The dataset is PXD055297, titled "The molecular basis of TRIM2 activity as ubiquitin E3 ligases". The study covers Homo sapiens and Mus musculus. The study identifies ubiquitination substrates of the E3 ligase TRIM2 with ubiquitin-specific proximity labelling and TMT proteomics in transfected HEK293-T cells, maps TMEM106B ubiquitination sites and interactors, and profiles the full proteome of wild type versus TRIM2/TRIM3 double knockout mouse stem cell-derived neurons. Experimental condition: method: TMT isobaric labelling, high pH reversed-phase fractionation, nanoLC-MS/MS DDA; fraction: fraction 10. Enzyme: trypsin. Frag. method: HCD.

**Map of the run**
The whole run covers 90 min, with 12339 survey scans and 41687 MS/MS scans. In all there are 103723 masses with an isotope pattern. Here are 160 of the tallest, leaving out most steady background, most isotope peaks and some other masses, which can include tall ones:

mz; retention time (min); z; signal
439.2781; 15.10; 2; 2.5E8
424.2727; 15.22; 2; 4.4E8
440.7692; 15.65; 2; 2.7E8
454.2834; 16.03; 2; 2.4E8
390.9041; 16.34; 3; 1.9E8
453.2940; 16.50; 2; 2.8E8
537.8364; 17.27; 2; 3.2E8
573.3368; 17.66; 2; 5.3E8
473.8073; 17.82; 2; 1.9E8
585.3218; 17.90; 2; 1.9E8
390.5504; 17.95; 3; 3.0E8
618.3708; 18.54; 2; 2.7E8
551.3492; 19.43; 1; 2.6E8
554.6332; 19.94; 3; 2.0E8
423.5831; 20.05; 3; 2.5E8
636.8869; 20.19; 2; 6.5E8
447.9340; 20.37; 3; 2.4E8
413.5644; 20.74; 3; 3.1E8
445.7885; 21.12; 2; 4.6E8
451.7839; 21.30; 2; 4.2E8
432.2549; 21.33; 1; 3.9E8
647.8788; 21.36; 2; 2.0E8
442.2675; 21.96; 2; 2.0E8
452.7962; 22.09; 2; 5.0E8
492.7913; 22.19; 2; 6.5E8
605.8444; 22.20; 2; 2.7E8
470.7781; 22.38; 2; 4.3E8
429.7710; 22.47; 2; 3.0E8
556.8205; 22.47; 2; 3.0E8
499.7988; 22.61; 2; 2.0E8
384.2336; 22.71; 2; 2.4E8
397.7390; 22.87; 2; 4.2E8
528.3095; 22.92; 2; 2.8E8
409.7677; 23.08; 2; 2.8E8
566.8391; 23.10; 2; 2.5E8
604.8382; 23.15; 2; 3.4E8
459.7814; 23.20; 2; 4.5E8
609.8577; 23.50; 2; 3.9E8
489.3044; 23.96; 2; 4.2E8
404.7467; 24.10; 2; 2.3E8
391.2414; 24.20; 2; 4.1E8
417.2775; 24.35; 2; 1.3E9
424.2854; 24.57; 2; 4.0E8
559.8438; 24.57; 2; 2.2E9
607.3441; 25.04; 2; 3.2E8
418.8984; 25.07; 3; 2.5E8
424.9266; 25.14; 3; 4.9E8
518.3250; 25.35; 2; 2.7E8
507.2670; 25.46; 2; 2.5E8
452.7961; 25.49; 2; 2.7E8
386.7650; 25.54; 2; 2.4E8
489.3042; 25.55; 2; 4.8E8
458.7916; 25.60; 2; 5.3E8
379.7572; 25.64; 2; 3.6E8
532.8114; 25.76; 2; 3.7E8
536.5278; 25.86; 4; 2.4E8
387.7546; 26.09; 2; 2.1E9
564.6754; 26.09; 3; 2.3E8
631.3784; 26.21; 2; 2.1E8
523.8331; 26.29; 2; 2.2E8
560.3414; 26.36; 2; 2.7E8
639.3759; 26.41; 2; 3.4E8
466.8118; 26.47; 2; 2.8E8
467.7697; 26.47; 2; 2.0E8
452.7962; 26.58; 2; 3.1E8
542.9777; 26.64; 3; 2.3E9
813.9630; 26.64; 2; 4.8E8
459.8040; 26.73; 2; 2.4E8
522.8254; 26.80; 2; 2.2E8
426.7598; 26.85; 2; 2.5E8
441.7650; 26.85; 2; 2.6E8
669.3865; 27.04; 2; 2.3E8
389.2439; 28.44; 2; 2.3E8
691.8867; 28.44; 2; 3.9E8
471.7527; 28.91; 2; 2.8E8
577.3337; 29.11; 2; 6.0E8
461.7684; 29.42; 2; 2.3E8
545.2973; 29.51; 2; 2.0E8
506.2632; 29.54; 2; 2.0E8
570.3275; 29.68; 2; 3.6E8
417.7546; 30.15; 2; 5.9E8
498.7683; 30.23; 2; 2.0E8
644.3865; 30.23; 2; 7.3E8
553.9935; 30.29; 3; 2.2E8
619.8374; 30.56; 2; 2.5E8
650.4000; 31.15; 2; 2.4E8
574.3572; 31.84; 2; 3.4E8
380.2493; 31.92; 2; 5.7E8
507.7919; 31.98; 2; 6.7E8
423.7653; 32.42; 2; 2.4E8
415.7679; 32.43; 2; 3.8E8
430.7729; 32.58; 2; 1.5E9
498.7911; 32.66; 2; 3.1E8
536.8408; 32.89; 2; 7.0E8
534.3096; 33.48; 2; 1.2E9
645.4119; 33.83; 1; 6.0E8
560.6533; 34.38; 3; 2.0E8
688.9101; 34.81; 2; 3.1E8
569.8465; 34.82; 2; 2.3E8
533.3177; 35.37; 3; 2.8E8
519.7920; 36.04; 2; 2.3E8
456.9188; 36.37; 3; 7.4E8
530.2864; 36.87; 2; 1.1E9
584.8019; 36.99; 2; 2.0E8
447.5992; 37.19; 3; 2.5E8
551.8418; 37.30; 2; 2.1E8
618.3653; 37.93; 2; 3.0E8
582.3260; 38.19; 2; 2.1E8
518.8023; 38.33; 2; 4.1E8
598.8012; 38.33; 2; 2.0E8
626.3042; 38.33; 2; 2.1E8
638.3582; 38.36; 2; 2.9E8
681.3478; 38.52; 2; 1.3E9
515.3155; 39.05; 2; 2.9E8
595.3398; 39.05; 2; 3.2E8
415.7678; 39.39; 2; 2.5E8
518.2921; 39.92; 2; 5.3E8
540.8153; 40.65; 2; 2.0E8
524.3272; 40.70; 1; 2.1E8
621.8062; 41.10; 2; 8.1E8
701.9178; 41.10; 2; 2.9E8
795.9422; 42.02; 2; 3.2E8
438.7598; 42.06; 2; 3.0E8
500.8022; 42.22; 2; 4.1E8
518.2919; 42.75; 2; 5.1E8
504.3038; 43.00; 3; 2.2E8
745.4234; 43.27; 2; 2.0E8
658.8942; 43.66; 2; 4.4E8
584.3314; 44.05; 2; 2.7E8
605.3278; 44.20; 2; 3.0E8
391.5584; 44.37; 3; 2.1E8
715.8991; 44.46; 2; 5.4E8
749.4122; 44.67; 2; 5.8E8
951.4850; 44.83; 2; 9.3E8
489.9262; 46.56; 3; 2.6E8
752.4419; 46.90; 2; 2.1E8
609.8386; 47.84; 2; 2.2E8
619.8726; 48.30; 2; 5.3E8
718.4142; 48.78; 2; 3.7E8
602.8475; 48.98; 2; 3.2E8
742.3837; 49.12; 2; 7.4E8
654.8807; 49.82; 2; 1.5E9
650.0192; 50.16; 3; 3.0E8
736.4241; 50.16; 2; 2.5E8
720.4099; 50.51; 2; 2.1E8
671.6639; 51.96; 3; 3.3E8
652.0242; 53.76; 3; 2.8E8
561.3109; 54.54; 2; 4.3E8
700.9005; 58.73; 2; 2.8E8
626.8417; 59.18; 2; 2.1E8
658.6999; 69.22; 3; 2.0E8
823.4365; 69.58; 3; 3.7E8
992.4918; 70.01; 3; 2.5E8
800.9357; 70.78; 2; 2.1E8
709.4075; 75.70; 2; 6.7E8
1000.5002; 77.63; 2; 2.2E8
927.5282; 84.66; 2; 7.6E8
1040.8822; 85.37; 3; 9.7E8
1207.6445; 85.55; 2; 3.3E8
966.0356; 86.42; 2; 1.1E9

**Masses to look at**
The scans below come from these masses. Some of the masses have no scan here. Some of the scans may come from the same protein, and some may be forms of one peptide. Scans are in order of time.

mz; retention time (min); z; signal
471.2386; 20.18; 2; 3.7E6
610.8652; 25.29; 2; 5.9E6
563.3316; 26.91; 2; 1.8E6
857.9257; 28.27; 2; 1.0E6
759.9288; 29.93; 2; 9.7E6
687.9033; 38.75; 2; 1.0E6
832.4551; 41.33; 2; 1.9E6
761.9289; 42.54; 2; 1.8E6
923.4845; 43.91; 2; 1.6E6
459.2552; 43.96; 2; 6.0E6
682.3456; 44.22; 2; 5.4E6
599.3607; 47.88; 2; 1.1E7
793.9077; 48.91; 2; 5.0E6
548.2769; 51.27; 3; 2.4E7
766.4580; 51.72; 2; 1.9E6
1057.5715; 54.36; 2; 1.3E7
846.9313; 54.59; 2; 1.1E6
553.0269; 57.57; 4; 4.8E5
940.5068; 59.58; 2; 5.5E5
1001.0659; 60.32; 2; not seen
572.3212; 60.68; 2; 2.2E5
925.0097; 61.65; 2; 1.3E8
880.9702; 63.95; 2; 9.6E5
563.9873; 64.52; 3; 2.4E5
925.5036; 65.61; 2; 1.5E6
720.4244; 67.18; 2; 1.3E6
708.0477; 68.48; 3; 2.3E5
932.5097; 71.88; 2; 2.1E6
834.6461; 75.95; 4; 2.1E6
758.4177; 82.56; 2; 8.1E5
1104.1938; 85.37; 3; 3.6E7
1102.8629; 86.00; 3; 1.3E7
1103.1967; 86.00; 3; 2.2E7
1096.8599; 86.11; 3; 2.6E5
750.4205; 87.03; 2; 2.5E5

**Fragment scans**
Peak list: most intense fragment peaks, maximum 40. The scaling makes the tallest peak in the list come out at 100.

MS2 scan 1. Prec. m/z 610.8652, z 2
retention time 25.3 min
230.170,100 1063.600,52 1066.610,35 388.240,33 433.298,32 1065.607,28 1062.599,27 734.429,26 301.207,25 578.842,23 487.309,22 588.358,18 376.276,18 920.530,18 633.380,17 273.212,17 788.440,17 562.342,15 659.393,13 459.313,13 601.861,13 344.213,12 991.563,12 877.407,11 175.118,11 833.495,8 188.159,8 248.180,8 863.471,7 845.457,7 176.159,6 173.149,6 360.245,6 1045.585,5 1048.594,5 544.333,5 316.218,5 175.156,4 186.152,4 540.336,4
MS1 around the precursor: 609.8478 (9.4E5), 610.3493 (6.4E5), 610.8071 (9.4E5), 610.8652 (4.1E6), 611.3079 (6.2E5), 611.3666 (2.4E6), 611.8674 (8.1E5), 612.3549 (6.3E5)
Proposed sequence: (tmt)-ASVTAEGK(tmt)
Conf.: 99%
Source protein: Nucleoporin NDC1 (Ndc1, Q8VCB1)
Annotated peaks: 376.276 is y1; 433.298 is y2; 562.342 is y3; 633.380 is y4; 734.429 is y5; 833.495 is y6; 920.530 is y7; 301.207 is b1; 388.240 is b2; 487.309 is b3; 588.358 is b4; 659.393 is b5; 788.440 is b6; 845.457 is b7; 544.333 is y3-H2O; 273.212 is a1; 360.245 is a2; 459.313 is a3; 601.861 is prec-H2O(2+); 230.170 is whole tag

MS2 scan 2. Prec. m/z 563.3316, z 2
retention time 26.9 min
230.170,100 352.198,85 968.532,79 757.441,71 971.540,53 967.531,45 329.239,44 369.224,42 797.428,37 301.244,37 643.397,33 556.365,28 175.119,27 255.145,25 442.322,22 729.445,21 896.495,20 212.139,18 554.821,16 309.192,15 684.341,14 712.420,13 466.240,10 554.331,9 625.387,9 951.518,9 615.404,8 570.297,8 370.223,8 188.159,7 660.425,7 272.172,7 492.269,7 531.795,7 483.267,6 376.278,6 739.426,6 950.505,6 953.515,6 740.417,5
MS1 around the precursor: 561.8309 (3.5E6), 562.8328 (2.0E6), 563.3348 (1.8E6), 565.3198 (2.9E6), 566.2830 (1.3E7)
Proposed sequence: (tmt)-VLNSNPPR
Conf.: 99%
Source protein: Nucleoporin NDC1 (Ndc1, Q8VCB1)
Annotated peaks: 175.119 is y1; 272.172 is y2; 369.224 is y3; 483.267 is y4; 570.297 is y5; 684.341 is y6; 797.428 is y7; 329.239 is b1; 442.322 is b2; 556.365 is b3; 643.397 is b4; 757.441 is b5; 255.145 is y2-NH3; 352.198 is y3-NH3; 466.240 is y4-NH3; 625.387 is b4-H2O; 739.426 is b5-H2O; 740.417 is b5-NH3; 301.244 is a1; 615.404 is a4; 729.445 is a5; 554.331 is prec-H2O(2+); 554.821 is prec-NH3(2+); 230.170 is whole tag

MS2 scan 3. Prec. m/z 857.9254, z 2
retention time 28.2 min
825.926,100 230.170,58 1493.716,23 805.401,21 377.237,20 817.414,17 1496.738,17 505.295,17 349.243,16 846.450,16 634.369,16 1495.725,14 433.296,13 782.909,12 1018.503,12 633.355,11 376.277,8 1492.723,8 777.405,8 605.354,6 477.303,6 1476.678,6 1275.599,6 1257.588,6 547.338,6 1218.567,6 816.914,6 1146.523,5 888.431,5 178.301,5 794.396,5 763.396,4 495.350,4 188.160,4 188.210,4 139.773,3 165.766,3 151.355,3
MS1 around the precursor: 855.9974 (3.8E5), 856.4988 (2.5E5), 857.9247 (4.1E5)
Proposed sequence: (tmt)-FQQGDM(ox)ESNGK(tmt)
Conf.: 99%
Source protein: Glucose-6-phosphate isomerase (Gpi, P06745)
Annotated peaks: 376.277 is y1; 433.296 is y2; 547.338 is y3; 634.369 is y4; 377.237 is b1; 505.295 is b2; 633.355 is b3; 805.401 is b5; 846.450 is y6-CH4SO; 888.431 is b6-CH4SO; 349.243 is a1; 477.303 is a2; 605.354 is a3; 777.405 is a5; 825.926 is prec-CH4SO(2+); 230.170 is whole tag

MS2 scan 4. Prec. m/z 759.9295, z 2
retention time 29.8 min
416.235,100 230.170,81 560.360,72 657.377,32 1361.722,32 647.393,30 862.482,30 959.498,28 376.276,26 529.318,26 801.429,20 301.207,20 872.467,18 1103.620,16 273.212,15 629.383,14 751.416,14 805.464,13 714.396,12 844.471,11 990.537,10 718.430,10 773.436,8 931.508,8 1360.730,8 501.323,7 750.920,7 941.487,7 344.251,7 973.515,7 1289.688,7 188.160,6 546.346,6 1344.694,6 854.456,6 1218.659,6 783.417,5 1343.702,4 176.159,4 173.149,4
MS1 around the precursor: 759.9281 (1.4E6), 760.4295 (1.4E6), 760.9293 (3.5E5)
Proposed sequence: (tmt)-ADLQGSASPSK(tmt)
Conf.: 99%
Source protein: Phosphofurin acidic cluster sorting protein 1 (Pacs1, Q8K212)
Annotated peaks: 376.276 is y1; 560.360 is y3; 647.393 is y4; 718.430 is y5; 805.464 is y6; 862.482 is y7; 990.537 is y8; 1103.620 is y9; 1218.659 is y10; 301.207 is b1; 416.235 is b2; 529.318 is b3; 657.377 is b4; 714.396 is b5; 801.429 is b6; 872.467 is b7; 959.498 is b8; 629.383 is y4-H2O; 844.471 is y7-H2O; 973.515 is y8-NH3; 783.417 is b6-H2O; 854.456 is b7-H2O; 941.487 is b8-H2O; 273.212 is a1; 501.323 is a3; 773.436 is a6; 931.508 is a8; 750.920 is prec-H2O(2+); 751.416 is prec-NH3(2+); 230.170 is whole tag

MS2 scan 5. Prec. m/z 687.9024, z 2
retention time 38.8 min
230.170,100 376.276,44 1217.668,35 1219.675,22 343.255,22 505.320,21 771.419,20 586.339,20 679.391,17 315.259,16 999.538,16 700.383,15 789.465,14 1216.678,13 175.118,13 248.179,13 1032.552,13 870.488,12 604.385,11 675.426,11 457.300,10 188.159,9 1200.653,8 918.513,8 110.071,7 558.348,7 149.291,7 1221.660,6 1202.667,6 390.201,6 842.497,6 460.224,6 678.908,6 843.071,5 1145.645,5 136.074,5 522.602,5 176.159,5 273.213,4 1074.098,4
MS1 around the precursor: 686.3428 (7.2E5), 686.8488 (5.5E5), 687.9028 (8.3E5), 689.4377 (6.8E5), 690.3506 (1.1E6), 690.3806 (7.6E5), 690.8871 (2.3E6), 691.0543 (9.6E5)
Proposed sequence: (tmt)-NLEANVEK(tmt)
Conf.: 60%
Competing matches: (tmt)-LNEANVEK(tmt) (prob. 30%)
The peaks leave doubt about the order of one residue pair.
Source protein: Dynein axonemal heavy chain 10 (DNAH10, Q8IVF4, Homo sapiens), if the peptide is right
Annotated peaks (first sequence): 376.276 is y1; 505.320 is y2; 604.385 is y3; 789.465 is y5; 918.513 is y6; 457.300 is b2; 586.339 is b3; 771.419 is b5; 870.488 is b6; 999.538 is b7; 558.348 is a3; 842.497 is a6; 678.908 is prec-H2O(2+); 679.391 is prec-NH3(2+); 230.170 is whole tag

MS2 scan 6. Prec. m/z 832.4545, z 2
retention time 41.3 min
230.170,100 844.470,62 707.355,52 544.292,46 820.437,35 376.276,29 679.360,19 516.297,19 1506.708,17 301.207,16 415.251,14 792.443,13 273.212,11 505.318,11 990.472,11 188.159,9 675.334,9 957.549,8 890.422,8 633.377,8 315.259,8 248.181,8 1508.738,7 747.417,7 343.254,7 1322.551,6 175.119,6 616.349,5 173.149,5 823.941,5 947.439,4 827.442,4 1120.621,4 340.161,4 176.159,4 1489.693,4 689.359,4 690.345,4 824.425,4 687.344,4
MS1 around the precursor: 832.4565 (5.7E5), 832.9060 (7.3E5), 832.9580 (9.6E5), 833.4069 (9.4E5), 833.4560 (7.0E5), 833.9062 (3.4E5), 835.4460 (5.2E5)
Proposed sequence: (tmt)-ANEYLPNQEK(tmt)
Conf.: 99%
Source protein: FERM, ARHGEF and pleckstrin domain-containing protein 2 (Farp2, Q91VS8)
Annotated peaks: 376.276 is y1; 505.318 is y2; 633.377 is y3; 747.417 is y4; 844.470 is y5; 957.549 is y6; 1120.621 is y7; 301.207 is b1; 415.251 is b2; 544.292 is b3; 707.355 is b4; 820.437 is b5; 616.349 is y3-NH3; 827.442 is y5-NH3; 273.212 is a1; 516.297 is a3; 679.360 is a4; 792.443 is a5; 823.941 is prec-NH3(2+); 340.161 is int. PNQ; 230.170 is whole tag
Probable second peptide in the scan: (tmt)-LC(cam)GDTNLNNMQR, charge 2, m/z 832.91; its peaks: 175.119 is y1; 675.334 is b4; 890.422 is b6; 990.472 is y8; 1322.551 is y11

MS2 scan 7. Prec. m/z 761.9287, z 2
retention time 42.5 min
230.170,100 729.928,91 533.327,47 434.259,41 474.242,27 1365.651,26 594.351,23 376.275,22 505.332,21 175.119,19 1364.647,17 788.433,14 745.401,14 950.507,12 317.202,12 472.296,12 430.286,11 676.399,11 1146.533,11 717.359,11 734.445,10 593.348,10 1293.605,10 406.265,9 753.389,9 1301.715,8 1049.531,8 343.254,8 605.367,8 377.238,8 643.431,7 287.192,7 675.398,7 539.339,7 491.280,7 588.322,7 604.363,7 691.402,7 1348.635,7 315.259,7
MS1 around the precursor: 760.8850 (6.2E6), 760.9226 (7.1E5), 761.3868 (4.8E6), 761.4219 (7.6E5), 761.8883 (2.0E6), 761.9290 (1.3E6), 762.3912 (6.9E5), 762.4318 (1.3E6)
Proposed sequence: (tmt)-IETPQGEYK(tmt)
Conf.: 80%
Source protein: Methyl-CpG-binding domain protein 1 (Mbd1, Q9Z2E2), if the peptide is right
Annotated peaks: 376.275 is y1; 539.339 is y2; 950.507 is y6; 343.254 is b1; 472.296 is b2; 315.259 is a1; 230.170 is whole tag
Probable second peptide in the scan: (tmt)-FGGLAAGEDNGQR, charge 2, m/z 760.88; its peaks: 175.119 is y1; 434.259 is b2; 474.242 is y4; 491.280 is b3; 604.363 is b4; 675.398 is b5

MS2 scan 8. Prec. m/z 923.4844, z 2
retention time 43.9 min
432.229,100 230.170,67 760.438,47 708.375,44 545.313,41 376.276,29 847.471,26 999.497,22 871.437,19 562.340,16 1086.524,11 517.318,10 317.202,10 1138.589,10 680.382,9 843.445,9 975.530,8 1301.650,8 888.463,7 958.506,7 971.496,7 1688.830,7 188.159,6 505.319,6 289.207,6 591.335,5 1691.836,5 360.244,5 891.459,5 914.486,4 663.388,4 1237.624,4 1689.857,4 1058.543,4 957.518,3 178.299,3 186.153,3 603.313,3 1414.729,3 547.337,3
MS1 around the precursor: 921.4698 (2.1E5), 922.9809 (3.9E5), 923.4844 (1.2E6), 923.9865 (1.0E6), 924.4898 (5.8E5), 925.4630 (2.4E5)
Proposed sequence: (tmt)-SDIYYQSPTGEK(tmt)
Conf.: 99%
Source protein: Methyl-CpG-binding domain protein 1 (Mbd1, Q9Z2E2)
Annotated peaks: 376.276 is y1; 505.319 is y2; 562.340 is y3; 663.388 is y4; 760.438 is y5; 847.471 is y6; 975.530 is y7; 1138.589 is y8; 1301.650 is y9; 1414.729 is y10; 317.202 is b1; 432.229 is b2; 545.313 is b3; 708.375 is b4; 871.437 is b5; 999.497 is b6; 1086.524 is b7; 957.518 is y7-H2O; 958.506 is y7-NH3; 289.207 is a1; 517.318 is a3; 680.382 is a4; 843.445 is a5; 971.496 is a6; 914.486 is prec-H2O(2+); 230.170 is whole tag

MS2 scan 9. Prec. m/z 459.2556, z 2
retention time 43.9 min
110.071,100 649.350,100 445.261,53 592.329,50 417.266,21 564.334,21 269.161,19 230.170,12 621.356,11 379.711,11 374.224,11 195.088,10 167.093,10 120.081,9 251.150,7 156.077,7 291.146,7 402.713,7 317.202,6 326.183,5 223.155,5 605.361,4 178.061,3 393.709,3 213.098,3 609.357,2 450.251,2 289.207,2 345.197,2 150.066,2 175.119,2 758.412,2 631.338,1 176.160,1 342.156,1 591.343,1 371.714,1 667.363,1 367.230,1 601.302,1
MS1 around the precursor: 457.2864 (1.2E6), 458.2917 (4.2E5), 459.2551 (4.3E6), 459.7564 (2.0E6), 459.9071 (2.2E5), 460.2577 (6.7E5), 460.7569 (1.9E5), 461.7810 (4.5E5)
Proposed sequence: (tmt)-SGAFGHL
Conf.: 99%
Source protein: Tubulin beta-3 chain (Tubb3, Q9ERD7)
Annotated peaks: 269.161 is y2; 326.183 is y3; 317.202 is b1; 374.224 is b2; 445.261 is b3; 592.329 is b4; 649.350 is b5; 393.709 is b6(2+); 251.150 is y2-H2O; 631.338 is b5-H2O; 289.207 is a1; 417.266 is a3; 564.334 is a4; 621.356 is a5; 450.251 is prec-H2O(2+); 167.093 is int. GH-CO; 195.088 is int. GH; 342.156 is int. FGH; 110.071 is imm. H; 120.081 is imm. F; 230.170 is whole tag

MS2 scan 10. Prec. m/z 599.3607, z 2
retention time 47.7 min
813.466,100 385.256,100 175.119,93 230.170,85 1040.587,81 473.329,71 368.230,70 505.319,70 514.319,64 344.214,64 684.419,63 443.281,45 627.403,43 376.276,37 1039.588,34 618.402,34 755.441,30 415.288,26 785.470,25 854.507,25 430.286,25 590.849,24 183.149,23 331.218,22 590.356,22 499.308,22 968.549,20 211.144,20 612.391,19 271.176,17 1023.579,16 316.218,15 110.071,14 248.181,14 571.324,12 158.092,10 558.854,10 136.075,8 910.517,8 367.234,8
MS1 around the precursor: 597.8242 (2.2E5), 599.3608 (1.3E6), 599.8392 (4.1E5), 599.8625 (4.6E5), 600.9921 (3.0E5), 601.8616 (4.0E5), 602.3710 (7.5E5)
Proposed sequence: (tmt)-NVALGEPLR
Conf.: 99%
Source protein: Importin-4 (Ipo4, Q8VI75)
Annotated peaks: 175.119 is y1; 385.256 is y3; 571.324 is y5; 755.441 is y7; 854.507 is y8; 344.214 is b1; 443.281 is b2; 514.319 is b3; 627.403 is b4; 684.419 is b5; 813.466 is b6; 910.517 is b7; 158.092 is y1-NH3; 271.176 is y2-NH3; 368.230 is y3-NH3; 316.218 is a1; 415.288 is a2; 785.470 is a6; 590.356 is prec-H2O(2+); 590.849 is prec-NH3(2+); 183.149 is int. PL-CO; 211.144 is int. PL; 230.170 is whole tag

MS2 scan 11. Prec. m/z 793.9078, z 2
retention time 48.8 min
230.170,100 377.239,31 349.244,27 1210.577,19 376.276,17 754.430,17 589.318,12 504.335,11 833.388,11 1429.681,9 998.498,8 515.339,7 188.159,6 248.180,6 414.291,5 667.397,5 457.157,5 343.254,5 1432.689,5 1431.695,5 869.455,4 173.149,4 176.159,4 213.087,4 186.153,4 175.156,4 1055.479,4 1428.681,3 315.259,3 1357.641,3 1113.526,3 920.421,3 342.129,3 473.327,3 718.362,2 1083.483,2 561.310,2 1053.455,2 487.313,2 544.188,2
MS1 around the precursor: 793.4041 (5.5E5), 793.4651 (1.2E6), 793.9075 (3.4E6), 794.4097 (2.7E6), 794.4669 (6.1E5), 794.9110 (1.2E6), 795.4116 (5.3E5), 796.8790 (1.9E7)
Proposed sequence: (tmt)-FPDEDSYQK(tmt)
Conf.: 99%
Source protein: Phosphofurin acidic cluster sorting protein 1 (Pacs1, Q8K212)
Annotated peaks: 376.276 is y1; 504.335 is y2; 667.397 is y3; 754.430 is y4; 869.455 is y5; 998.498 is y6; 1113.526 is y7; 1210.577 is y8; 377.239 is b1; 589.318 is b3; 718.362 is b4; 833.388 is b5; 920.421 is b6; 1083.483 is b7; 487.313 is y2-NH3; 349.244 is a1; 213.087 is int. PD; 342.129 is int. PDE; 457.157 is int. PDED; 544.188 is int. PDEDS; 230.170 is whole tag

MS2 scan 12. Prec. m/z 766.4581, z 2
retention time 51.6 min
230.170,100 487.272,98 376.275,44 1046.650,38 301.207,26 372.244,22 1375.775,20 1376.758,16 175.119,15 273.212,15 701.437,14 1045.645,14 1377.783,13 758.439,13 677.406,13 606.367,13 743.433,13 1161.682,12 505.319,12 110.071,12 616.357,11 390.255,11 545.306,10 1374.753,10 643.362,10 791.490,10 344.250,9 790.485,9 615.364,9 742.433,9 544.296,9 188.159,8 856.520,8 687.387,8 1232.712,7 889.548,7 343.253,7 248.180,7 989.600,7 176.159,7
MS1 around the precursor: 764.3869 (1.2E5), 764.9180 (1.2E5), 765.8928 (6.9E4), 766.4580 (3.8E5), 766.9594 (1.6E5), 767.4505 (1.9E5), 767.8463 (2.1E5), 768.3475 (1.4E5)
Proposed sequence: (tmt)-AAN(deam)GVVLATEK(tmt)
Conf.: 99%
Source protein: Proteasome subunit alpha type-2 (Psma2, P49722)
Annotated peaks: 376.275 is y1; 505.319 is y2; 606.367 is y3; 677.406 is y4; 790.485 is y5; 889.548 is y6; 1045.645 is y8; 616.357 is y10(2+); 301.207 is b1; 372.244 is b2; 487.272 is b3; 544.296 is b4; 643.362 is b5; 742.433 is b6; 273.212 is a1; 344.250 is a2; 615.364 is a5; 230.170 is whole tag

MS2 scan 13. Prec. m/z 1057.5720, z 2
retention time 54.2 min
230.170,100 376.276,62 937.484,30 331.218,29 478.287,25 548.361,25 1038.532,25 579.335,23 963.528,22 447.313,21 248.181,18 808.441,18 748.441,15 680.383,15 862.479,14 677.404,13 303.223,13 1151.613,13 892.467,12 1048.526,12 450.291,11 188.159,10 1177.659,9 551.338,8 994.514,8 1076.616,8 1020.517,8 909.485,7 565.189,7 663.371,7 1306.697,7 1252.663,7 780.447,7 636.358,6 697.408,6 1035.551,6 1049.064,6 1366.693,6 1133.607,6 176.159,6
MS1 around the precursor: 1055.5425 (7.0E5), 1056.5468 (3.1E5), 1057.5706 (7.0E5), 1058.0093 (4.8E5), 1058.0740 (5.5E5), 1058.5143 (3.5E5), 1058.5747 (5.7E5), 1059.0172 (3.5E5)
Proposed sequence: (tmt)-TFTTQETITNAETAK(tmt)
Conf.: 99%
Source protein: Glucose-6-phosphate isomerase (Gpi, P06745)
Annotated peaks: 376.276 is y1; 447.313 is y2; 548.361 is y3; 677.404 is y4; 748.441 is y5; 862.479 is y6; 963.528 is y7; 1076.616 is y8; 1177.659 is y9; 1306.697 is y10; 892.467 is y14(2+); 331.218 is b1; 478.287 is b2; 579.335 is b3; 680.383 is b4; 808.441 is b5; 937.484 is b6; 1038.532 is b7; 1151.613 is b8; 1252.663 is b9; 1020.517 is b7-H2O; 1133.607 is b8-H2O; 303.223 is a1; 450.291 is a2; 551.338 is a3; 780.447 is a5; 909.485 is a6; 1049.064 is prec-NH3(2+); 230.170 is whole tag

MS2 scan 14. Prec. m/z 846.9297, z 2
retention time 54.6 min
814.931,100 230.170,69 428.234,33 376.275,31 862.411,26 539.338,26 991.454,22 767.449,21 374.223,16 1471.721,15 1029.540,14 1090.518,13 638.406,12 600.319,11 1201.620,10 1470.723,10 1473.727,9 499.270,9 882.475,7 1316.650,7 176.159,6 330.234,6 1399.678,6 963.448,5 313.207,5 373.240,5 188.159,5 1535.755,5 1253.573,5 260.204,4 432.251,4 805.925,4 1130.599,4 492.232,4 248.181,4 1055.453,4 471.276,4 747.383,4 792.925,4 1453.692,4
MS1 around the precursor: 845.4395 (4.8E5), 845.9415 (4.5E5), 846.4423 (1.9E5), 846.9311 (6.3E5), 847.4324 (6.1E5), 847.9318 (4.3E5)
Proposed sequence: (tmt)-M(ox)DATFDEVYK(tmt)
Conf.: 99%
Source protein: Importin-4 (Ipo4, Q8VI75)
Annotated peaks: 376.275 is y1; 539.338 is y2; 638.406 is y3; 767.449 is y4; 882.475 is y5; 1029.540 is y6; 1130.599 is y7; 1201.620 is y8; 1316.650 is y9; 492.232 is b2; 1055.453 is b7; 428.234 is b2-CH4SO; 499.270 is b3-CH4SO; 600.319 is b4-CH4SO; 747.383 is b5-CH4SO; 862.411 is b6-CH4SO; 991.454 is b7-CH4SO; 1090.518 is b8-CH4SO; 814.931 is prec-CH4SO(2+); 230.170 is whole tag

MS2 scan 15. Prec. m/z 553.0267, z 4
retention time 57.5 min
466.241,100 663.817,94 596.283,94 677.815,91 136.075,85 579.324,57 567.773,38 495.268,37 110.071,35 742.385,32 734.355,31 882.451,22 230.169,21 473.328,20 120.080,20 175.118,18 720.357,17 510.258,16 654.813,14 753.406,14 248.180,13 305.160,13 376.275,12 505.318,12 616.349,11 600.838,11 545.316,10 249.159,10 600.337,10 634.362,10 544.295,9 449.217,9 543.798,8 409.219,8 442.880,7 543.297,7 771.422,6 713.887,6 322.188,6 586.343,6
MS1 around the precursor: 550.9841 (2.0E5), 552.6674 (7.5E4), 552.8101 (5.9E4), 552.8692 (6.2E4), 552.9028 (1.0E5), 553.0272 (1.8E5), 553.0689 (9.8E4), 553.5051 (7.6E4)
Proposed sequence: (tmt)-VSEAHEHDGYLYLGSFR
Conf.: 99%
Source protein: Adipocyte plasma membrane-associated protein (Apmap, Q9D7N9)
Annotated peaks: 175.118 is y1; 322.188 is y2; 409.219 is y3; 466.241 is y4; 579.324 is y5; 742.385 is y6; 545.316 is b3; 616.349 is b4; 753.406 is b5; 882.451 is b6; 510.258 is b7(2+); 567.773 is b8(2+); 596.283 is b9(2+); 677.815 is b10(2+); 734.355 is b11(2+); 305.160 is y2-NH3; 449.217 is y4-NH3; 110.071 is imm. H; 120.080 is imm. F; 136.075 is imm. Y; 230.169 is whole tag

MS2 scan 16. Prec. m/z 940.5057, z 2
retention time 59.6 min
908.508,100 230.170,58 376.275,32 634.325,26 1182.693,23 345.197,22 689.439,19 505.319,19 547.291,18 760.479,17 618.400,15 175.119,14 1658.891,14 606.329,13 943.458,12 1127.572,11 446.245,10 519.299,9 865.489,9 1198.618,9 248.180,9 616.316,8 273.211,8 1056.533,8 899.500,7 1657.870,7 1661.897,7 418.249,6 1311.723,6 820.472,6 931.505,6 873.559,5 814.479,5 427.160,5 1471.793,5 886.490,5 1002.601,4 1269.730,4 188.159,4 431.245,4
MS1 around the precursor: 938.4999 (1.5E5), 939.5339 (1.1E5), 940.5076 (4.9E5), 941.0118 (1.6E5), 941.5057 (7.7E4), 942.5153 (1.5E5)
Proposed sequence: (tmt)-DTTSPM(ox)ELAALEK(tmt)
Conf.: 99%
Source protein: Phosphofurin acidic cluster sorting protein 1 (Pacs1, Q8K212)
Annotated peaks: 376.275 is y1; 505.319 is y2; 618.400 is y3; 689.439 is y4; 760.479 is y5; 873.559 is y6; 1002.601 is y7; 345.197 is b1; 446.245 is b2; 547.291 is b3; 634.325 is b4; 1182.693 is y9-CH4SO; 1269.730 is y10-CH4SO; 616.316 is b4-H2O; 943.458 is b7-CH4SO; 1056.533 is b8-CH4SO; 1127.572 is b9-CH4SO; 1198.618 is b10-CH4SO; 418.249 is a2; 519.299 is a3; 606.329 is a4; 908.508 is prec-CH4SO(2+); 931.505 is prec-H2O(2+); 230.170 is whole tag

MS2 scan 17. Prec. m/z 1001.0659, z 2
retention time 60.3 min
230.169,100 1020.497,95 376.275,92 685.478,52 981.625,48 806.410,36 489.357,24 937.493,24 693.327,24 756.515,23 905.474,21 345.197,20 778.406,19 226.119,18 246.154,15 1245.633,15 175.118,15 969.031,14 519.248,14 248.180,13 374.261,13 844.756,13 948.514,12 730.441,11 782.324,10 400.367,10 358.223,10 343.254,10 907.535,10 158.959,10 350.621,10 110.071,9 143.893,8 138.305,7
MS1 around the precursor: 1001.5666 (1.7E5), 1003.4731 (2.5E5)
Proposed sequence: (tmt)-DSSSSLVDPQAPVIK(tmt)
Conf.: 99%
Source protein: FERM, ARHGEF and pleckstrin domain-containing protein 2 (Farp2, Q91VS8)
Annotated peaks: 376.275 is y1; 489.357 is y2; 685.478 is y4; 756.515 is y5; 981.625 is y7; 345.197 is b1; 693.327 is b5; 806.410 is b6; 905.474 is b7; 1020.497 is b8; 1245.633 is b10; 778.406 is a6; 226.119 is int. PQ; 230.169 is whole tag

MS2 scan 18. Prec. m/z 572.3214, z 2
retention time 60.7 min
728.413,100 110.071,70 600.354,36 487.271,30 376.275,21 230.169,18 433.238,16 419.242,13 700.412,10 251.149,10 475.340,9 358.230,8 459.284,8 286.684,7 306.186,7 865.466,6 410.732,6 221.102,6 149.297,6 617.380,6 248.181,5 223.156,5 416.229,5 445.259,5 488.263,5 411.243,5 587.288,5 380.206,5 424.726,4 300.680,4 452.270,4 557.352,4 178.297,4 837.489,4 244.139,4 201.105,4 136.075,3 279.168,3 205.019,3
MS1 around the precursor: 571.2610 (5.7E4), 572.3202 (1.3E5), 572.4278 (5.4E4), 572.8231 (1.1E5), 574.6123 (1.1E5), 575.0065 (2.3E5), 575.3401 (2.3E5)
Proposed sequence: no reliable match

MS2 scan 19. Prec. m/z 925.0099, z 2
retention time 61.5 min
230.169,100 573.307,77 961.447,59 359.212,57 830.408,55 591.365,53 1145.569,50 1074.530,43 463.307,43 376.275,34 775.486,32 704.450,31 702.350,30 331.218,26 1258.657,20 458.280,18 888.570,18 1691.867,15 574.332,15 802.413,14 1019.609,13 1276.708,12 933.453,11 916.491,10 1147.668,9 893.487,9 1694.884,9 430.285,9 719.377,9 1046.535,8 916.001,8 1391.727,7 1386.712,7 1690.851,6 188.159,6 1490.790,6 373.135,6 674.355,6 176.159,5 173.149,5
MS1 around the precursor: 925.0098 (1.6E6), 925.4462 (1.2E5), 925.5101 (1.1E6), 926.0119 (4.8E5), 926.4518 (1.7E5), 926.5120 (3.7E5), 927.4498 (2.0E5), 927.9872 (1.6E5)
Proposed sequence: (tmt)-EVDEQMLAIQSK(tmt)
Conf.: 99%
Source protein: Tubulin beta-3 chain (Tubb3, Q9ERD7) (or a close relative)
Annotated peaks: 376.275 is y1; 463.307 is y2; 591.365 is y3; 704.450 is y4; 775.486 is y5; 888.570 is y6; 1019.609 is y7; 1147.668 is y8; 574.332 is y8(2+); 1276.708 is y9; 1391.727 is y10; 359.212 is b1; 458.280 is b2; 573.307 is b3; 702.350 is b4; 830.408 is b5; 961.447 is b6; 1074.530 is b7; 1145.569 is b8; 1258.657 is b9; 1386.712 is b10; 331.218 is a1; 430.285 is a2; 674.355 is a4; 802.413 is a5; 933.453 is a6; 1046.535 is a7; 916.001 is prec-H2O(2+); 916.491 is prec-NH3(2+); 373.135 is int. DEQ; 230.169 is whole tag

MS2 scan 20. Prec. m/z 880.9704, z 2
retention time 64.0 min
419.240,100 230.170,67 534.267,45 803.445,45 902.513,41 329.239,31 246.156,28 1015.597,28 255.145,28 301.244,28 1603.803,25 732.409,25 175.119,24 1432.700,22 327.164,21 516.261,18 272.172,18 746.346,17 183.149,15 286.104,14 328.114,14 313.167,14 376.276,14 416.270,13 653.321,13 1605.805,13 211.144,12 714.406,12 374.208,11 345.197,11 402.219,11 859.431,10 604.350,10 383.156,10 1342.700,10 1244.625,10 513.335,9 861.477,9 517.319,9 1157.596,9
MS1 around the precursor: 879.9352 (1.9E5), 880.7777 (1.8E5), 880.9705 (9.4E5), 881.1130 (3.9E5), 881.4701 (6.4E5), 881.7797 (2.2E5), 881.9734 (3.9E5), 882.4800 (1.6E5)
Proposed sequence: (tmt)-VSTSQAVLPDDFPR
Conf.: 99%
Source protein: Insulin-like growth factor 2 (Igf2, P09535)
Annotated peaks: 175.119 is y1; 272.172 is y2; 419.240 is y3; 534.267 is y4; 746.346 is y6; 859.431 is y7; 1157.596 is y10; 1244.625 is y11; 1432.700 is y13; 329.239 is b1; 416.270 is b2; 517.319 is b3; 604.350 is b4; 732.409 is b5; 803.445 is b6; 902.513 is b7; 1015.597 is b8; 1342.700 is b11; 255.145 is y2-NH3; 516.261 is y4-H2O; 301.244 is a1; 183.149 is int. LP-CO; 211.144 is int. LP; 328.114 is int. PDD; 230.170 is whole tag

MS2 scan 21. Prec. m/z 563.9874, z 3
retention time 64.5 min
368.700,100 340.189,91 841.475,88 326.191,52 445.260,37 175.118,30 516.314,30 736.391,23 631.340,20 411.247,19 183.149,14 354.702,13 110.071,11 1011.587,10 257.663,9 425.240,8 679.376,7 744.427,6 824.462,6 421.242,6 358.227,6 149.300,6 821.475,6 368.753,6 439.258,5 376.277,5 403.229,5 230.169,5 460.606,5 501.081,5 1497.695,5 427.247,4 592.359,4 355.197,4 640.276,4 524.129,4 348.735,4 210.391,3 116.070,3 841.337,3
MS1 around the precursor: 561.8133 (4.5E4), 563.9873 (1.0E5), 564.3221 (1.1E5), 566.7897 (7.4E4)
Proposed sequence: (tmt)-QSPHGIPIDLLDR
Conf.: 99%
Source protein: RuvB-like 2 (Ruvbl2, Q9WTM5)
Annotated peaks: 175.118 is y1; 403.229 is y3; 516.314 is y4; 631.340 is y5; 744.427 is y6; 841.475 is y7; 421.242 is y7(2+); 1011.587 is y9; 358.227 is b1; 445.260 is b2; 679.376 is b4; 340.189 is b4(2+); 736.391 is b5; 368.700 is b5(2+); 425.240 is b6(2+); 427.247 is b2-H2O; 439.258 is int. IPID; 110.071 is imm. H; 230.169 is whole tag

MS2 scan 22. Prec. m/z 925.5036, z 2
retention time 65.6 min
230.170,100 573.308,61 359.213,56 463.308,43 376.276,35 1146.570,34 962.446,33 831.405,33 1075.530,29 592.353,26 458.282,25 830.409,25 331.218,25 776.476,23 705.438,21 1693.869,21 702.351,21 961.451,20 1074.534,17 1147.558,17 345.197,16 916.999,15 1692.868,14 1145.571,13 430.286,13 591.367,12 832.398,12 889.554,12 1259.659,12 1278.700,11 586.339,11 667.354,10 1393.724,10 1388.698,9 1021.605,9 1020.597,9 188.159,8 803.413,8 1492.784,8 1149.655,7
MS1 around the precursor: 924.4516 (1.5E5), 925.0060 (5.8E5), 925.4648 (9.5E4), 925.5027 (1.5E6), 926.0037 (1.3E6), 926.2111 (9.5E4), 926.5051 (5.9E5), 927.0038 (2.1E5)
Compared with scan 19, the neutral mass is about 0.99 Da heavier. Recurring here: that scan's b3, b4, b5, b6, b7, b8, y1 and y2. Moved by the same mass: scan 19's y3 to 592.353, y4 to 705.438, y5 to 776.476, y6 to 889.554, y7 to 1020.597.
Proposed sequence: (tmt)-EVDEQMLAIQ(deam)SK(tmt)
Conf.: 95%
Source protein: Tubulin beta-3 chain (Tubb3, Q9ERD7) (or a close relative)
Annotated peaks: 376.276 is y1; 463.308 is y2; 592.353 is y3; 705.438 is y4; 776.476 is y5; 889.554 is y6; 1020.597 is y7; 359.213 is b1; 458.282 is b2; 573.308 is b3; 702.351 is b4; 830.409 is b5; 961.451 is b6; 1074.534 is b7; 1145.571 is b8; 331.218 is a1; 430.286 is a2; 230.170 is whole tag; 1021.605 is y7 M+1

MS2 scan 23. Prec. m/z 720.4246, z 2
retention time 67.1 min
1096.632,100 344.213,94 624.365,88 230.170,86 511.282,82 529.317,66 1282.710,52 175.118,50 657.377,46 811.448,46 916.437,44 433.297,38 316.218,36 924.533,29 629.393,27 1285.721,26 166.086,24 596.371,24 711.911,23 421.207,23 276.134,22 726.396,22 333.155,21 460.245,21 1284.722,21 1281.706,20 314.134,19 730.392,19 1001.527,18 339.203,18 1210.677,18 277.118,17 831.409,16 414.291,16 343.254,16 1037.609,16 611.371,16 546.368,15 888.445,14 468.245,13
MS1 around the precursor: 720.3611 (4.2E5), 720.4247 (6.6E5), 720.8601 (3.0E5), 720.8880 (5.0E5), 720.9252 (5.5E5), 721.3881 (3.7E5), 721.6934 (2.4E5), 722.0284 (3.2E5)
Proposed sequence: (tmt)-NPGLAEIIVER
Conf.: 99%
Source protein: Glycogen phosphorylase, brain form (Pygb, Q8CI94)
Annotated peaks: 175.118 is y1; 629.393 is y5; 1096.632 is y10; 344.213 is b1; 611.371 is b4; 811.448 is b6; 924.533 is b7; 1037.609 is b8; 316.218 is a1; 711.911 is prec-NH3(2+); 339.203 is int. PGLA; 468.245 is int. PGLAE; 230.170 is whole tag

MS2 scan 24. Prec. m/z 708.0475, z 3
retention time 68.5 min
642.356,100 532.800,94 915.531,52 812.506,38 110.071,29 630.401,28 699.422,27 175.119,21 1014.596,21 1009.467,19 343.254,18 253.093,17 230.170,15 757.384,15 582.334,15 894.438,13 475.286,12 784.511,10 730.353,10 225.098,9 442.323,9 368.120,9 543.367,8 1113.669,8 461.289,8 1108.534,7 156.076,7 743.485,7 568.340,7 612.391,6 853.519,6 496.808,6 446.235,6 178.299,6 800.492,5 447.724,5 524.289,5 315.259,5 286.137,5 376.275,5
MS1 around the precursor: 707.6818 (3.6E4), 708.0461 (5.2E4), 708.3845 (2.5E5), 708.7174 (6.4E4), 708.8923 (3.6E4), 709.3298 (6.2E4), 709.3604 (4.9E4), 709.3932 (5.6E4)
Proposed sequence: (tmt)-LVTSIGDVVN(deam)HDPVVGDR
Conf.: 99%
Source protein: Glycogen phosphorylase, brain form (Pygb, Q8CI94)
Annotated peaks: 175.119 is y1; 446.235 is y4; 642.356 is y6; 757.384 is y7; 894.438 is y8; 447.724 is y8(2+); 1009.467 is y9; 1108.534 is y10; 343.254 is b1; 442.323 is b2; 543.367 is b3; 630.401 is b4; 743.485 is b5; 915.531 is b7; 1014.596 is b8; 1113.669 is b9; 612.391 is b4-H2O; 315.259 is a1; 225.098 is int. N(deam)H-CO; 253.093 is int. N(deam)H; 286.137 is int. IGD; 368.120 is int. N(deam)HD; 110.071 is imm. H; 230.170 is whole tag

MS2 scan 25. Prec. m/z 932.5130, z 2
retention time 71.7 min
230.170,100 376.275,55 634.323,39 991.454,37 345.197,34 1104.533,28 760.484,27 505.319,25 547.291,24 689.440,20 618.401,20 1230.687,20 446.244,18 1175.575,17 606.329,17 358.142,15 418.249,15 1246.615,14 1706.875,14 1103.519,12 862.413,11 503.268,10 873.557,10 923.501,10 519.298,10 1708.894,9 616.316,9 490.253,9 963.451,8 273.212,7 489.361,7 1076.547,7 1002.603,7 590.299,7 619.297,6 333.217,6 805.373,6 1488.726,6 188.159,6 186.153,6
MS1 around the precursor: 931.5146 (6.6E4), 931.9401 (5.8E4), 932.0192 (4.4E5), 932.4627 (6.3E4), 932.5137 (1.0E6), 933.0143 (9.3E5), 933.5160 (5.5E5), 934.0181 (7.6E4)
Against scan 16, the neutral mass is about 15.99 Da lighter. The peaks in common include scan 16's b4, y1, y2, y3, y4, y5, y6 and y7.
Proposed sequence: (tmt)-DTTSPMELAALEK(tmt)
Conf.: 99%
Source protein: Phosphofurin acidic cluster sorting protein 1 (Pacs1, Q8K212)
Annotated peaks: 376.275 is y1; 505.319 is y2; 618.401 is y3; 689.440 is y4; 760.484 is y5; 873.557 is y6; 1002.603 is y7; 1230.687 is y9; 345.197 is b1; 446.244 is b2; 547.291 is b3; 634.323 is b4; 862.413 is b6; 991.454 is b7; 1104.533 is b8; 1175.575 is b9; 1246.615 is b10; 1488.726 is b12; 616.316 is b4-H2O; 418.249 is a2; 519.298 is a3; 606.329 is a4; 1076.547 is a8; 923.501 is prec-H2O(2+); 358.142 is int. PME; 230.170 is whole tag

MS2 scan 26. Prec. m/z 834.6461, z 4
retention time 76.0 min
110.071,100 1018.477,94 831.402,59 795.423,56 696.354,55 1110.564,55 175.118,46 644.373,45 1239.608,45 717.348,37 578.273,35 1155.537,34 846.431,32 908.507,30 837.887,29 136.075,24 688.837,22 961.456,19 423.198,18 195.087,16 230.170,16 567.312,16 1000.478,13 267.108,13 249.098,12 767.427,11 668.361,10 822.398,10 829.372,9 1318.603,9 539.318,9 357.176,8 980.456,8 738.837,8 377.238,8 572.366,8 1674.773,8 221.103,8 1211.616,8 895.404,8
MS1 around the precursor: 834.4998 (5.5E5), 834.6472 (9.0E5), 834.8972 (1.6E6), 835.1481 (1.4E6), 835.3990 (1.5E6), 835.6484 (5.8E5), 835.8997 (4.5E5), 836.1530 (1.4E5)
Proposed sequence: (tmt)-FW(kyn)EVISDEHGIDPTGTYHGDSDLQLDR
Conf.: 90%
Source protein: Tubulin beta-5 chain (Tubb5, P99024)
Annotated peaks: 175.118 is y1; 644.373 is y5; 846.431 is y7; 961.456 is y8; 1018.477 is y9; 1155.537 is y10; 578.273 is y10(2+); 1318.603 is y11; 738.837 is y13(2+); 1674.773 is y15; 837.887 is y15(2+); 895.404 is y16(2+); 980.456 is y18(2+); 377.238 is b1; 567.312 is b2; 696.354 is b3; 795.423 is b4; 908.507 is b5; 1110.564 is b7; 1239.608 is b8; 688.837 is b9(2+); 717.348 is b10(2+); 831.402 is b12(2+); 829.372 is y15-NH3(2+); 822.398 is b12-H2O(2+); 539.318 is a2; 668.361 is a3; 767.427 is a4; 1211.616 is a8; 195.087 is int. HG; 249.098 is int. EH-H2O; 267.108 is int. EH; 357.176 is int. DLQ; 423.198 is int. HGID; 110.071 is imm. H; 136.075 is imm. Y; 230.170 is whole tag

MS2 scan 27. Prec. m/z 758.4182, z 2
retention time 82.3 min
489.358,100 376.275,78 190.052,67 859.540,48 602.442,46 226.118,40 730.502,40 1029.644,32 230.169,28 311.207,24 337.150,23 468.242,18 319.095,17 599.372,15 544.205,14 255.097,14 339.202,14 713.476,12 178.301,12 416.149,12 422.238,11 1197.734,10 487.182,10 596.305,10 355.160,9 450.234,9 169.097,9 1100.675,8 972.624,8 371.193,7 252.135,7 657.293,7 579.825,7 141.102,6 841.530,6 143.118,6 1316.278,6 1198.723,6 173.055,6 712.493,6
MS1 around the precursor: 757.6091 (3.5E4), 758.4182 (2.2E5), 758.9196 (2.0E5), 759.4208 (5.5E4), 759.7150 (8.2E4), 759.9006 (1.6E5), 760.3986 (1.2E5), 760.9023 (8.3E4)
Proposed sequence: (ac)-M(ox)EPAGLEQILK(tmt)
Conf.: 99%
Source protein: Importin-4 (Ipo4, Q8VI75)
Annotated peaks: 376.275 is y1; 489.358 is y2; 602.442 is y3; 730.502 is y4; 859.540 is y5; 972.624 is y6; 1029.644 is y7; 1100.675 is y8; 1197.734 is y9; 599.372 is y9(2+); 190.052 is b1; 319.095 is b2; 416.149 is b3; 487.182 is b4; 544.205 is b5; 657.293 is b6; 712.493 is y4-H2O; 713.476 is y4-NH3; 841.530 is y5-H2O; 255.097 is b2-CH4SO; 141.102 is int. PA-CO; 169.097 is int. PA; 226.118 is int. PAG; 339.202 is int. PAGL; 355.160 is int. EPAG; 371.193 is int. LEQ; 468.242 is int. PAGLE; 596.305 is int. PAGLEQ; 230.169 is whole tag

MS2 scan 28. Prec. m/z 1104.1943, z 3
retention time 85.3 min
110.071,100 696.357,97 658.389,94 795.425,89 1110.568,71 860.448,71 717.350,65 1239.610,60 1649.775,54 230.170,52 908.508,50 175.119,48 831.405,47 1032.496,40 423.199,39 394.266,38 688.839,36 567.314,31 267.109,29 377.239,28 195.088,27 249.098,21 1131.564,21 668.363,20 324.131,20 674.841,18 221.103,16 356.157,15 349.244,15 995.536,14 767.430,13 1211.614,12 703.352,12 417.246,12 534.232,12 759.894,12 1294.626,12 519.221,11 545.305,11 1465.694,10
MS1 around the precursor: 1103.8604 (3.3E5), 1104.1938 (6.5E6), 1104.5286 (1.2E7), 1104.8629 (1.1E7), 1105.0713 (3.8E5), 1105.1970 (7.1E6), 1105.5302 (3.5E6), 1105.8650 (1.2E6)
Proposed sequence: (tmt)-FW(kyn)EVISDEHGIDPSGNYVGDSDLQLER
Conf.: 90%
Source protein: Tubulin beta-3 chain (Tubb3, Q9ERD7)
Annotated peaks: 175.119 is y1; 417.246 is y3; 545.305 is y4; 658.389 is y5; 860.448 is y7; 1032.496 is y9; 1131.564 is y10; 1294.626 is y11; 1465.694 is y13; 1649.775 is y15; 377.239 is b1; 567.314 is b2; 696.357 is b3; 795.425 is b4; 908.508 is b5; 995.536 is b6; 1110.568 is b7; 1239.610 is b8; 688.839 is b9(2+); 717.350 is b10(2+); 831.405 is b12(2+); 349.244 is a1; 668.363 is a3; 767.430 is a4; 1211.614 is a8; 195.088 is int. HG; 249.098 is int. EH-H2O; 267.109 is int. EH; 324.131 is int. EHG; 356.157 is int. PSGN; 423.199 is int. HGID; 519.221 is int. PSGNY; 110.071 is imm. H; 230.170 is whole tag

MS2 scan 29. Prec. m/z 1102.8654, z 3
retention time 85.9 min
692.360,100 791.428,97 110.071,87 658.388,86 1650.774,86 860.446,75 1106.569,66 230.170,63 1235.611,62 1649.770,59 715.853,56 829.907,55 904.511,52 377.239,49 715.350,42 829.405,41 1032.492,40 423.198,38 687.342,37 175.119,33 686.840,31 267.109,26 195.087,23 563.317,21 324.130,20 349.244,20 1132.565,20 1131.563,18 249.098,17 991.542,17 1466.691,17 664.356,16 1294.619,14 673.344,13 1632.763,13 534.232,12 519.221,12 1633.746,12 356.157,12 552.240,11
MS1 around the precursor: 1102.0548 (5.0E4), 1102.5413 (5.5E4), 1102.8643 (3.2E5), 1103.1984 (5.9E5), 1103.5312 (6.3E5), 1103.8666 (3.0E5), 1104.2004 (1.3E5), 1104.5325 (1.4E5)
Against scan 28, this peptide measures about 3.99 Da lighter. The peaks in common include that scan's b1, y1, y5, y7, y9, y10, y11 and y15. Moved by the same mass: that scan's b2 to 563.317, b3 to 692.360, b4 to 791.428, b5 to 904.511, b6 to 991.542.
Proposed sequence: (tmt)-FWEVISDEHGIDPSGNYVGDSDLQLER
Conf.: 99%
Source protein: Tubulin beta-3 chain (Tubb3, Q9ERD7)
Annotated peaks: 175.119 is y1; 658.388 is y5; 860.446 is y7; 1032.492 is y9; 1131.563 is y10; 1294.619 is y11; 1649.770 is y15; 377.239 is b1; 563.317 is b2; 692.360 is b3; 791.428 is b4; 904.511 is b5; 991.542 is b6; 1106.569 is b7; 1235.611 is b8; 686.840 is b9(2+); 715.350 is b10(2+); 829.405 is b12(2+); 349.244 is a1; 195.087 is int. HG; 249.098 is int. EH-H2O; 267.109 is int. EH; 324.130 is int. EHG; 356.157 is int. PSGN; 423.198 is int. HGID; 519.221 is int. PSGNY; 110.071 is imm. H; 230.170 is whole tag; 687.342 is b9(2+) M+1; 715.853 is b10(2+) M+1; 829.907 is b12(2+) M+1; 1132.565 is y10 M+1; 1650.774 is y15 M+1

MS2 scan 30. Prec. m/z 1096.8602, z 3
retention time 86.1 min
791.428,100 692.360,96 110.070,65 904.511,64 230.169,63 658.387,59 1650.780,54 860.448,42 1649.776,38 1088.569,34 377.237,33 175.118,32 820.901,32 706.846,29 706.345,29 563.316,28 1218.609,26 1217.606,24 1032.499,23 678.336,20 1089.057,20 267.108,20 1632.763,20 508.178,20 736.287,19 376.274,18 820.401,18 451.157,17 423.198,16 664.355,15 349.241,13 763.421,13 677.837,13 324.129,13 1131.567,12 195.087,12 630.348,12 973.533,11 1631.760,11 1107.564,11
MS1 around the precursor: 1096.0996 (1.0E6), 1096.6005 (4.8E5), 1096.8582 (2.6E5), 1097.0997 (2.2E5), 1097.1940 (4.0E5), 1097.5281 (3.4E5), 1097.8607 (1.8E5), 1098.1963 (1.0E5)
Against scan 29, this peptide measures about 18.02 Da lighter. The peaks in common include scan 29's b4, b5, y1, y5, y7, y9, y10 and y15. Shifted by that mass, divided by the ion's charge: scan 29's b6 to 973.533, b7 to 1088.569, b8 to 1217.606, b9(2+) to 677.837, b10(2+) to 706.345.
Proposed sequence: (tmt)-FWEVIS(-h2o)DEHGIDPSGNYVGDSDLQLER
Conf.: 65%
Competing matches: (tmt)-FWEVISD(-h2o)EHGIDPSGNYVGDSDLQLER (prob. 20%)
Localization is not certain.
Source protein: Tubulin beta-3 chain (Tubb3, Q9ERD7)
Annotated peaks (first sequence): 175.118 is y1; 658.387 is y5; 860.448 is y7; 1032.499 is y9; 1131.567 is y10; 1649.776 is y15; 377.237 is b1; 563.316 is b2; 692.360 is b3; 791.428 is b4; 904.511 is b5; 973.533 is b6; 1088.569 is b7; 1217.606 is b8; 677.837 is b9(2+); 706.345 is b10(2+); 820.401 is b12(2+); 1631.760 is y15-H2O; 1632.763 is y15-NH3; 349.241 is a1; 195.087 is int. HG; 267.108 is int. EH; 324.129 is int. EHG; 423.198 is int. HGID; 451.157 is int. S(-h2o)DEH; 110.070 is imm. H; 230.169 is whole tag; 678.336 is b9(2+) M+1; 706.846 is b10(2+) M+1; 820.901 is b12(2+) M+1; 1218.609 is b8 M+1; 1650.780 is y15 M+1

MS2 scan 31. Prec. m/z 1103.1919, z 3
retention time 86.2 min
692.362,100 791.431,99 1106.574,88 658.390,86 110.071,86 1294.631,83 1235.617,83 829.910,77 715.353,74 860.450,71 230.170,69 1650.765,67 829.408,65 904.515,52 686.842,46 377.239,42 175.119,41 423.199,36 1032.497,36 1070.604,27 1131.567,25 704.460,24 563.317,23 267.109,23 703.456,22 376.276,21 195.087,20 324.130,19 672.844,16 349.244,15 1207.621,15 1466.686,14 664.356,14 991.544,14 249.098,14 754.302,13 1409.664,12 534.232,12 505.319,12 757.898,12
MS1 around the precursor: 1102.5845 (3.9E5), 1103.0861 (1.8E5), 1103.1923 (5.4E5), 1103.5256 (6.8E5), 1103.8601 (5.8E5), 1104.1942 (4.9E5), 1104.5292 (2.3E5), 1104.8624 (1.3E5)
Against scan 29, this peptide measures about 0.98 Da heavier. Shared peaks include that scan's b10(2+), b12(2+), y1, y5, y7, y9, y10 and y11. Moved by the same mass: scan 29's y15 to 1650.765.
Proposed sequence: (tmt)-FWEVISDEHGIDPSGN(deam)YVGDSDLQLER
Conf.: 99%
Source protein: Tubulin beta-3 chain (Tubb3, Q9ERD7)
Annotated peaks: 175.119 is y1; 658.390 is y5; 860.450 is y7; 1032.497 is y9; 1131.567 is y10; 1294.631 is y11; 1409.664 is y12; 1466.686 is y13; 1650.765 is y15; 377.239 is b1; 563.317 is b2; 692.362 is b3; 791.431 is b4; 904.515 is b5; 991.544 is b6; 1106.574 is b7; 1235.617 is b8; 686.842 is b9(2+); 715.353 is b10(2+); 829.408 is b12(2+); 349.244 is a1; 1207.621 is a8; 195.087 is int. HG; 249.098 is int. EH-H2O; 267.109 is int. EH; 324.130 is int. EHG; 423.199 is int. HGID; 110.071 is imm. H; 230.170 is whole tag; 829.910 is b12(2+) M+1

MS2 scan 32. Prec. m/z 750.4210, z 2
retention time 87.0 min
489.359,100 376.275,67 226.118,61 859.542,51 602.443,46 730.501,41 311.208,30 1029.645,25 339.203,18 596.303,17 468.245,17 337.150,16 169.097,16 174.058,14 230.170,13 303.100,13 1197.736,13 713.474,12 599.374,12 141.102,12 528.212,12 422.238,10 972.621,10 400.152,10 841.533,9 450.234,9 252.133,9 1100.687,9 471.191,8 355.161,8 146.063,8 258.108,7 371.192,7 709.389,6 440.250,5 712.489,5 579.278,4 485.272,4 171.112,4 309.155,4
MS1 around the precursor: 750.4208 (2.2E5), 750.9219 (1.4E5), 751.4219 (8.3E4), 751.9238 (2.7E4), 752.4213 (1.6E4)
Compared with scan 27, this peptide measures about 15.99 Da lighter. The peaks in common include scan 27's y3, y4, y5, y6, y7, y8, y9 and y9(2+). Moved by the same mass: that scan's b1 to 174.058, b2 to 303.100, b3 to 400.152, b4 to 471.191, b5 to 528.212.
Proposed sequence: (ac)-MEPAGLEQILK(tmt)
Conf.: 99%
Source protein: Importin-4 (Ipo4, Q8VI75)
Annotated peaks: 376.275 is y1; 489.359 is y2; 602.443 is y3; 730.501 is y4; 859.542 is y5; 972.621 is y6; 1029.645 is y7; 1100.687 is y8; 1197.736 is y9; 599.374 is y9(2+); 174.058 is b1; 303.100 is b2; 400.152 is b3; 471.191 is b4; 528.212 is b5; 712.489 is y4-H2O; 713.474 is y4-NH3; 841.533 is y5-H2O; 146.063 is a1; 141.102 is int. PA-CO; 169.097 is int. PA; 171.112 is int. GL; 226.118 is int. PAG; 258.108 is int. EQ; 339.203 is int. PAGL; 355.161 is int. EPAG; 371.192 is int. LEQ; 468.245 is int. PAGLE; 596.303 is int. PAGLEQ; 230.170 is whole tag

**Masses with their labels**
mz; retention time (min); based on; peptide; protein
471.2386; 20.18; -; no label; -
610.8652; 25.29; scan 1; (tmt)-ASVTAEGK(tmt); Ndc1
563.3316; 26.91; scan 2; (tmt)-VLNSNPPR; Ndc1
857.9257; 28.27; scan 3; (tmt)-FQQGDM(ox)ESNGK(tmt); Gpi
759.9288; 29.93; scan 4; (tmt)-ADLQGSASPSK(tmt); Pacs1
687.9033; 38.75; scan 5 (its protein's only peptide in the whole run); (tmt)-NLEANVEK(tmt) (uncertain); DNAH10, if the peptide is right (rests on one peptide)
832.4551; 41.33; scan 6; (tmt)-ANEYLPNQEK(tmt); Farp2
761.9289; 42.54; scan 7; (tmt)-IETPQGEYK(tmt) (uncertain); Mbd1, if the peptide is right
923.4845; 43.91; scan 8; (tmt)-SDIYYQSPTGEK(tmt); Mbd1
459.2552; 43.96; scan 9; (tmt)-SGAFGHL; Tubb3
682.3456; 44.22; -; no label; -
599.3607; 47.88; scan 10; (tmt)-NVALGEPLR; Ipo4
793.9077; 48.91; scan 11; (tmt)-FPDEDSYQK(tmt); Pacs1
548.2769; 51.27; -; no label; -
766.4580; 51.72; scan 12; (tmt)-AAN(deam)GVVLATEK(tmt); Psma2
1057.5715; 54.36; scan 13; (tmt)-TFTTQETITNAETAK(tmt); Gpi
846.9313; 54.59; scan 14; (tmt)-M(ox)DATFDEVYK(tmt); Ipo4
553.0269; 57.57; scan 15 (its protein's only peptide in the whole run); (tmt)-VSEAHEHDGYLYLGSFR; Apmap (rests on one peptide)
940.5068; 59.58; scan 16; (tmt)-DTTSPM(ox)ELAALEK(tmt); Pacs1
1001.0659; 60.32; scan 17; (tmt)-DSSSSLVDPQAPVIK(tmt); Farp2
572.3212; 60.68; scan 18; no label; -
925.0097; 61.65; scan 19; (tmt)-EVDEQMLAIQSK(tmt); Tubb3 (or a close relative)
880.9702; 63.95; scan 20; (tmt)-VSTSQAVLPDDFPR; Igf2
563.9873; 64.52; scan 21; (tmt)-QSPHGIPIDLLDR; Ruvbl2
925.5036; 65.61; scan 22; (tmt)-EVDEQMLAIQ(deam)SK(tmt); Tubb3 (or a close relative)
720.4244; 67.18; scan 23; (tmt)-NPGLAEIIVER; Pygb
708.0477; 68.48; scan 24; (tmt)-LVTSIGDVVN(deam)HDPVVGDR; Pygb
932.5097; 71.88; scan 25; (tmt)-DTTSPMELAALEK(tmt); Pacs1
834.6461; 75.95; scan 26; (tmt)-FW(kyn)EVISDEHGIDPTGTYHGDSDLQLDR; Tubb5
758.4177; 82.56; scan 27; (ac)-M(ox)EPAGLEQILK(tmt); Ipo4
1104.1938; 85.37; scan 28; (tmt)-FW(kyn)EVISDEHGIDPSGNYVGDSDLQLER; Tubb3
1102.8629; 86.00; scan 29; (tmt)-FWEVISDEHGIDPSGNYVGDSDLQLER; Tubb3
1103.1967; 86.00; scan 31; (tmt)-FWEVISDEHGIDPSGN(deam)YVGDSDLQLER; Tubb3
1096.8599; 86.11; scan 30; (tmt)-FWEVIS(-h2o)DEHGIDPSGNYVGDSDLQLER (site uncertain); Tubb3
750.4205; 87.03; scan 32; (ac)-MEPAGLEQILK(tmt); Ipo4

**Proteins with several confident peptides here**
- Scans 1 and 2: 2 peptides of Nucleoporin NDC1 (Ndc1, Q8VCB1). These scans cover residues 319-326 and 502-509 of its 673 residues.
- Scans 3 and 13: 2 peptides of Glucose-6-phosphate isomerase (Gpi, P06745). These scans cover residues 212-226 and 352-362 of its 558 residues.
- Scans 4, 11, 16 and 25: 3 peptides of Phosphofurin acidic cluster sorting protein 1 (Pacs1, Q8K212). These scans cover residues 425-437, 486-496 and 734-742 of its 961 residues.
- Scans 6 and 17: 2 peptides of FERM, ARHGEF and pleckstrin domain-containing protein 2 (Farp2, Q91VS8). These scans cover residues 186-195 and 425-439 of its 1065 residues.
- Scans 9, 19, 22, 28, 29, 30 and 31: 3 peptides of Tubulin beta-3 chain (Tubb3, Q9ERD7). These scans cover residues 20-46, 78-84 and 325-336 of its 450 residues. 1 of the peptides could also come from a close relative.
- Scans 10, 14, 27 and 32: 3 peptides of Importin-4 (Ipo4, Q8VI75). These scans cover residues 1-11, 256-264 and 696-705 of its 1082 residues.
- Scans 23 and 24: 2 peptides of Glycogen phosphorylase, brain form (Pygb, Q8CI94). These scans cover residues 497-507 and 623-640 of its 843 residues.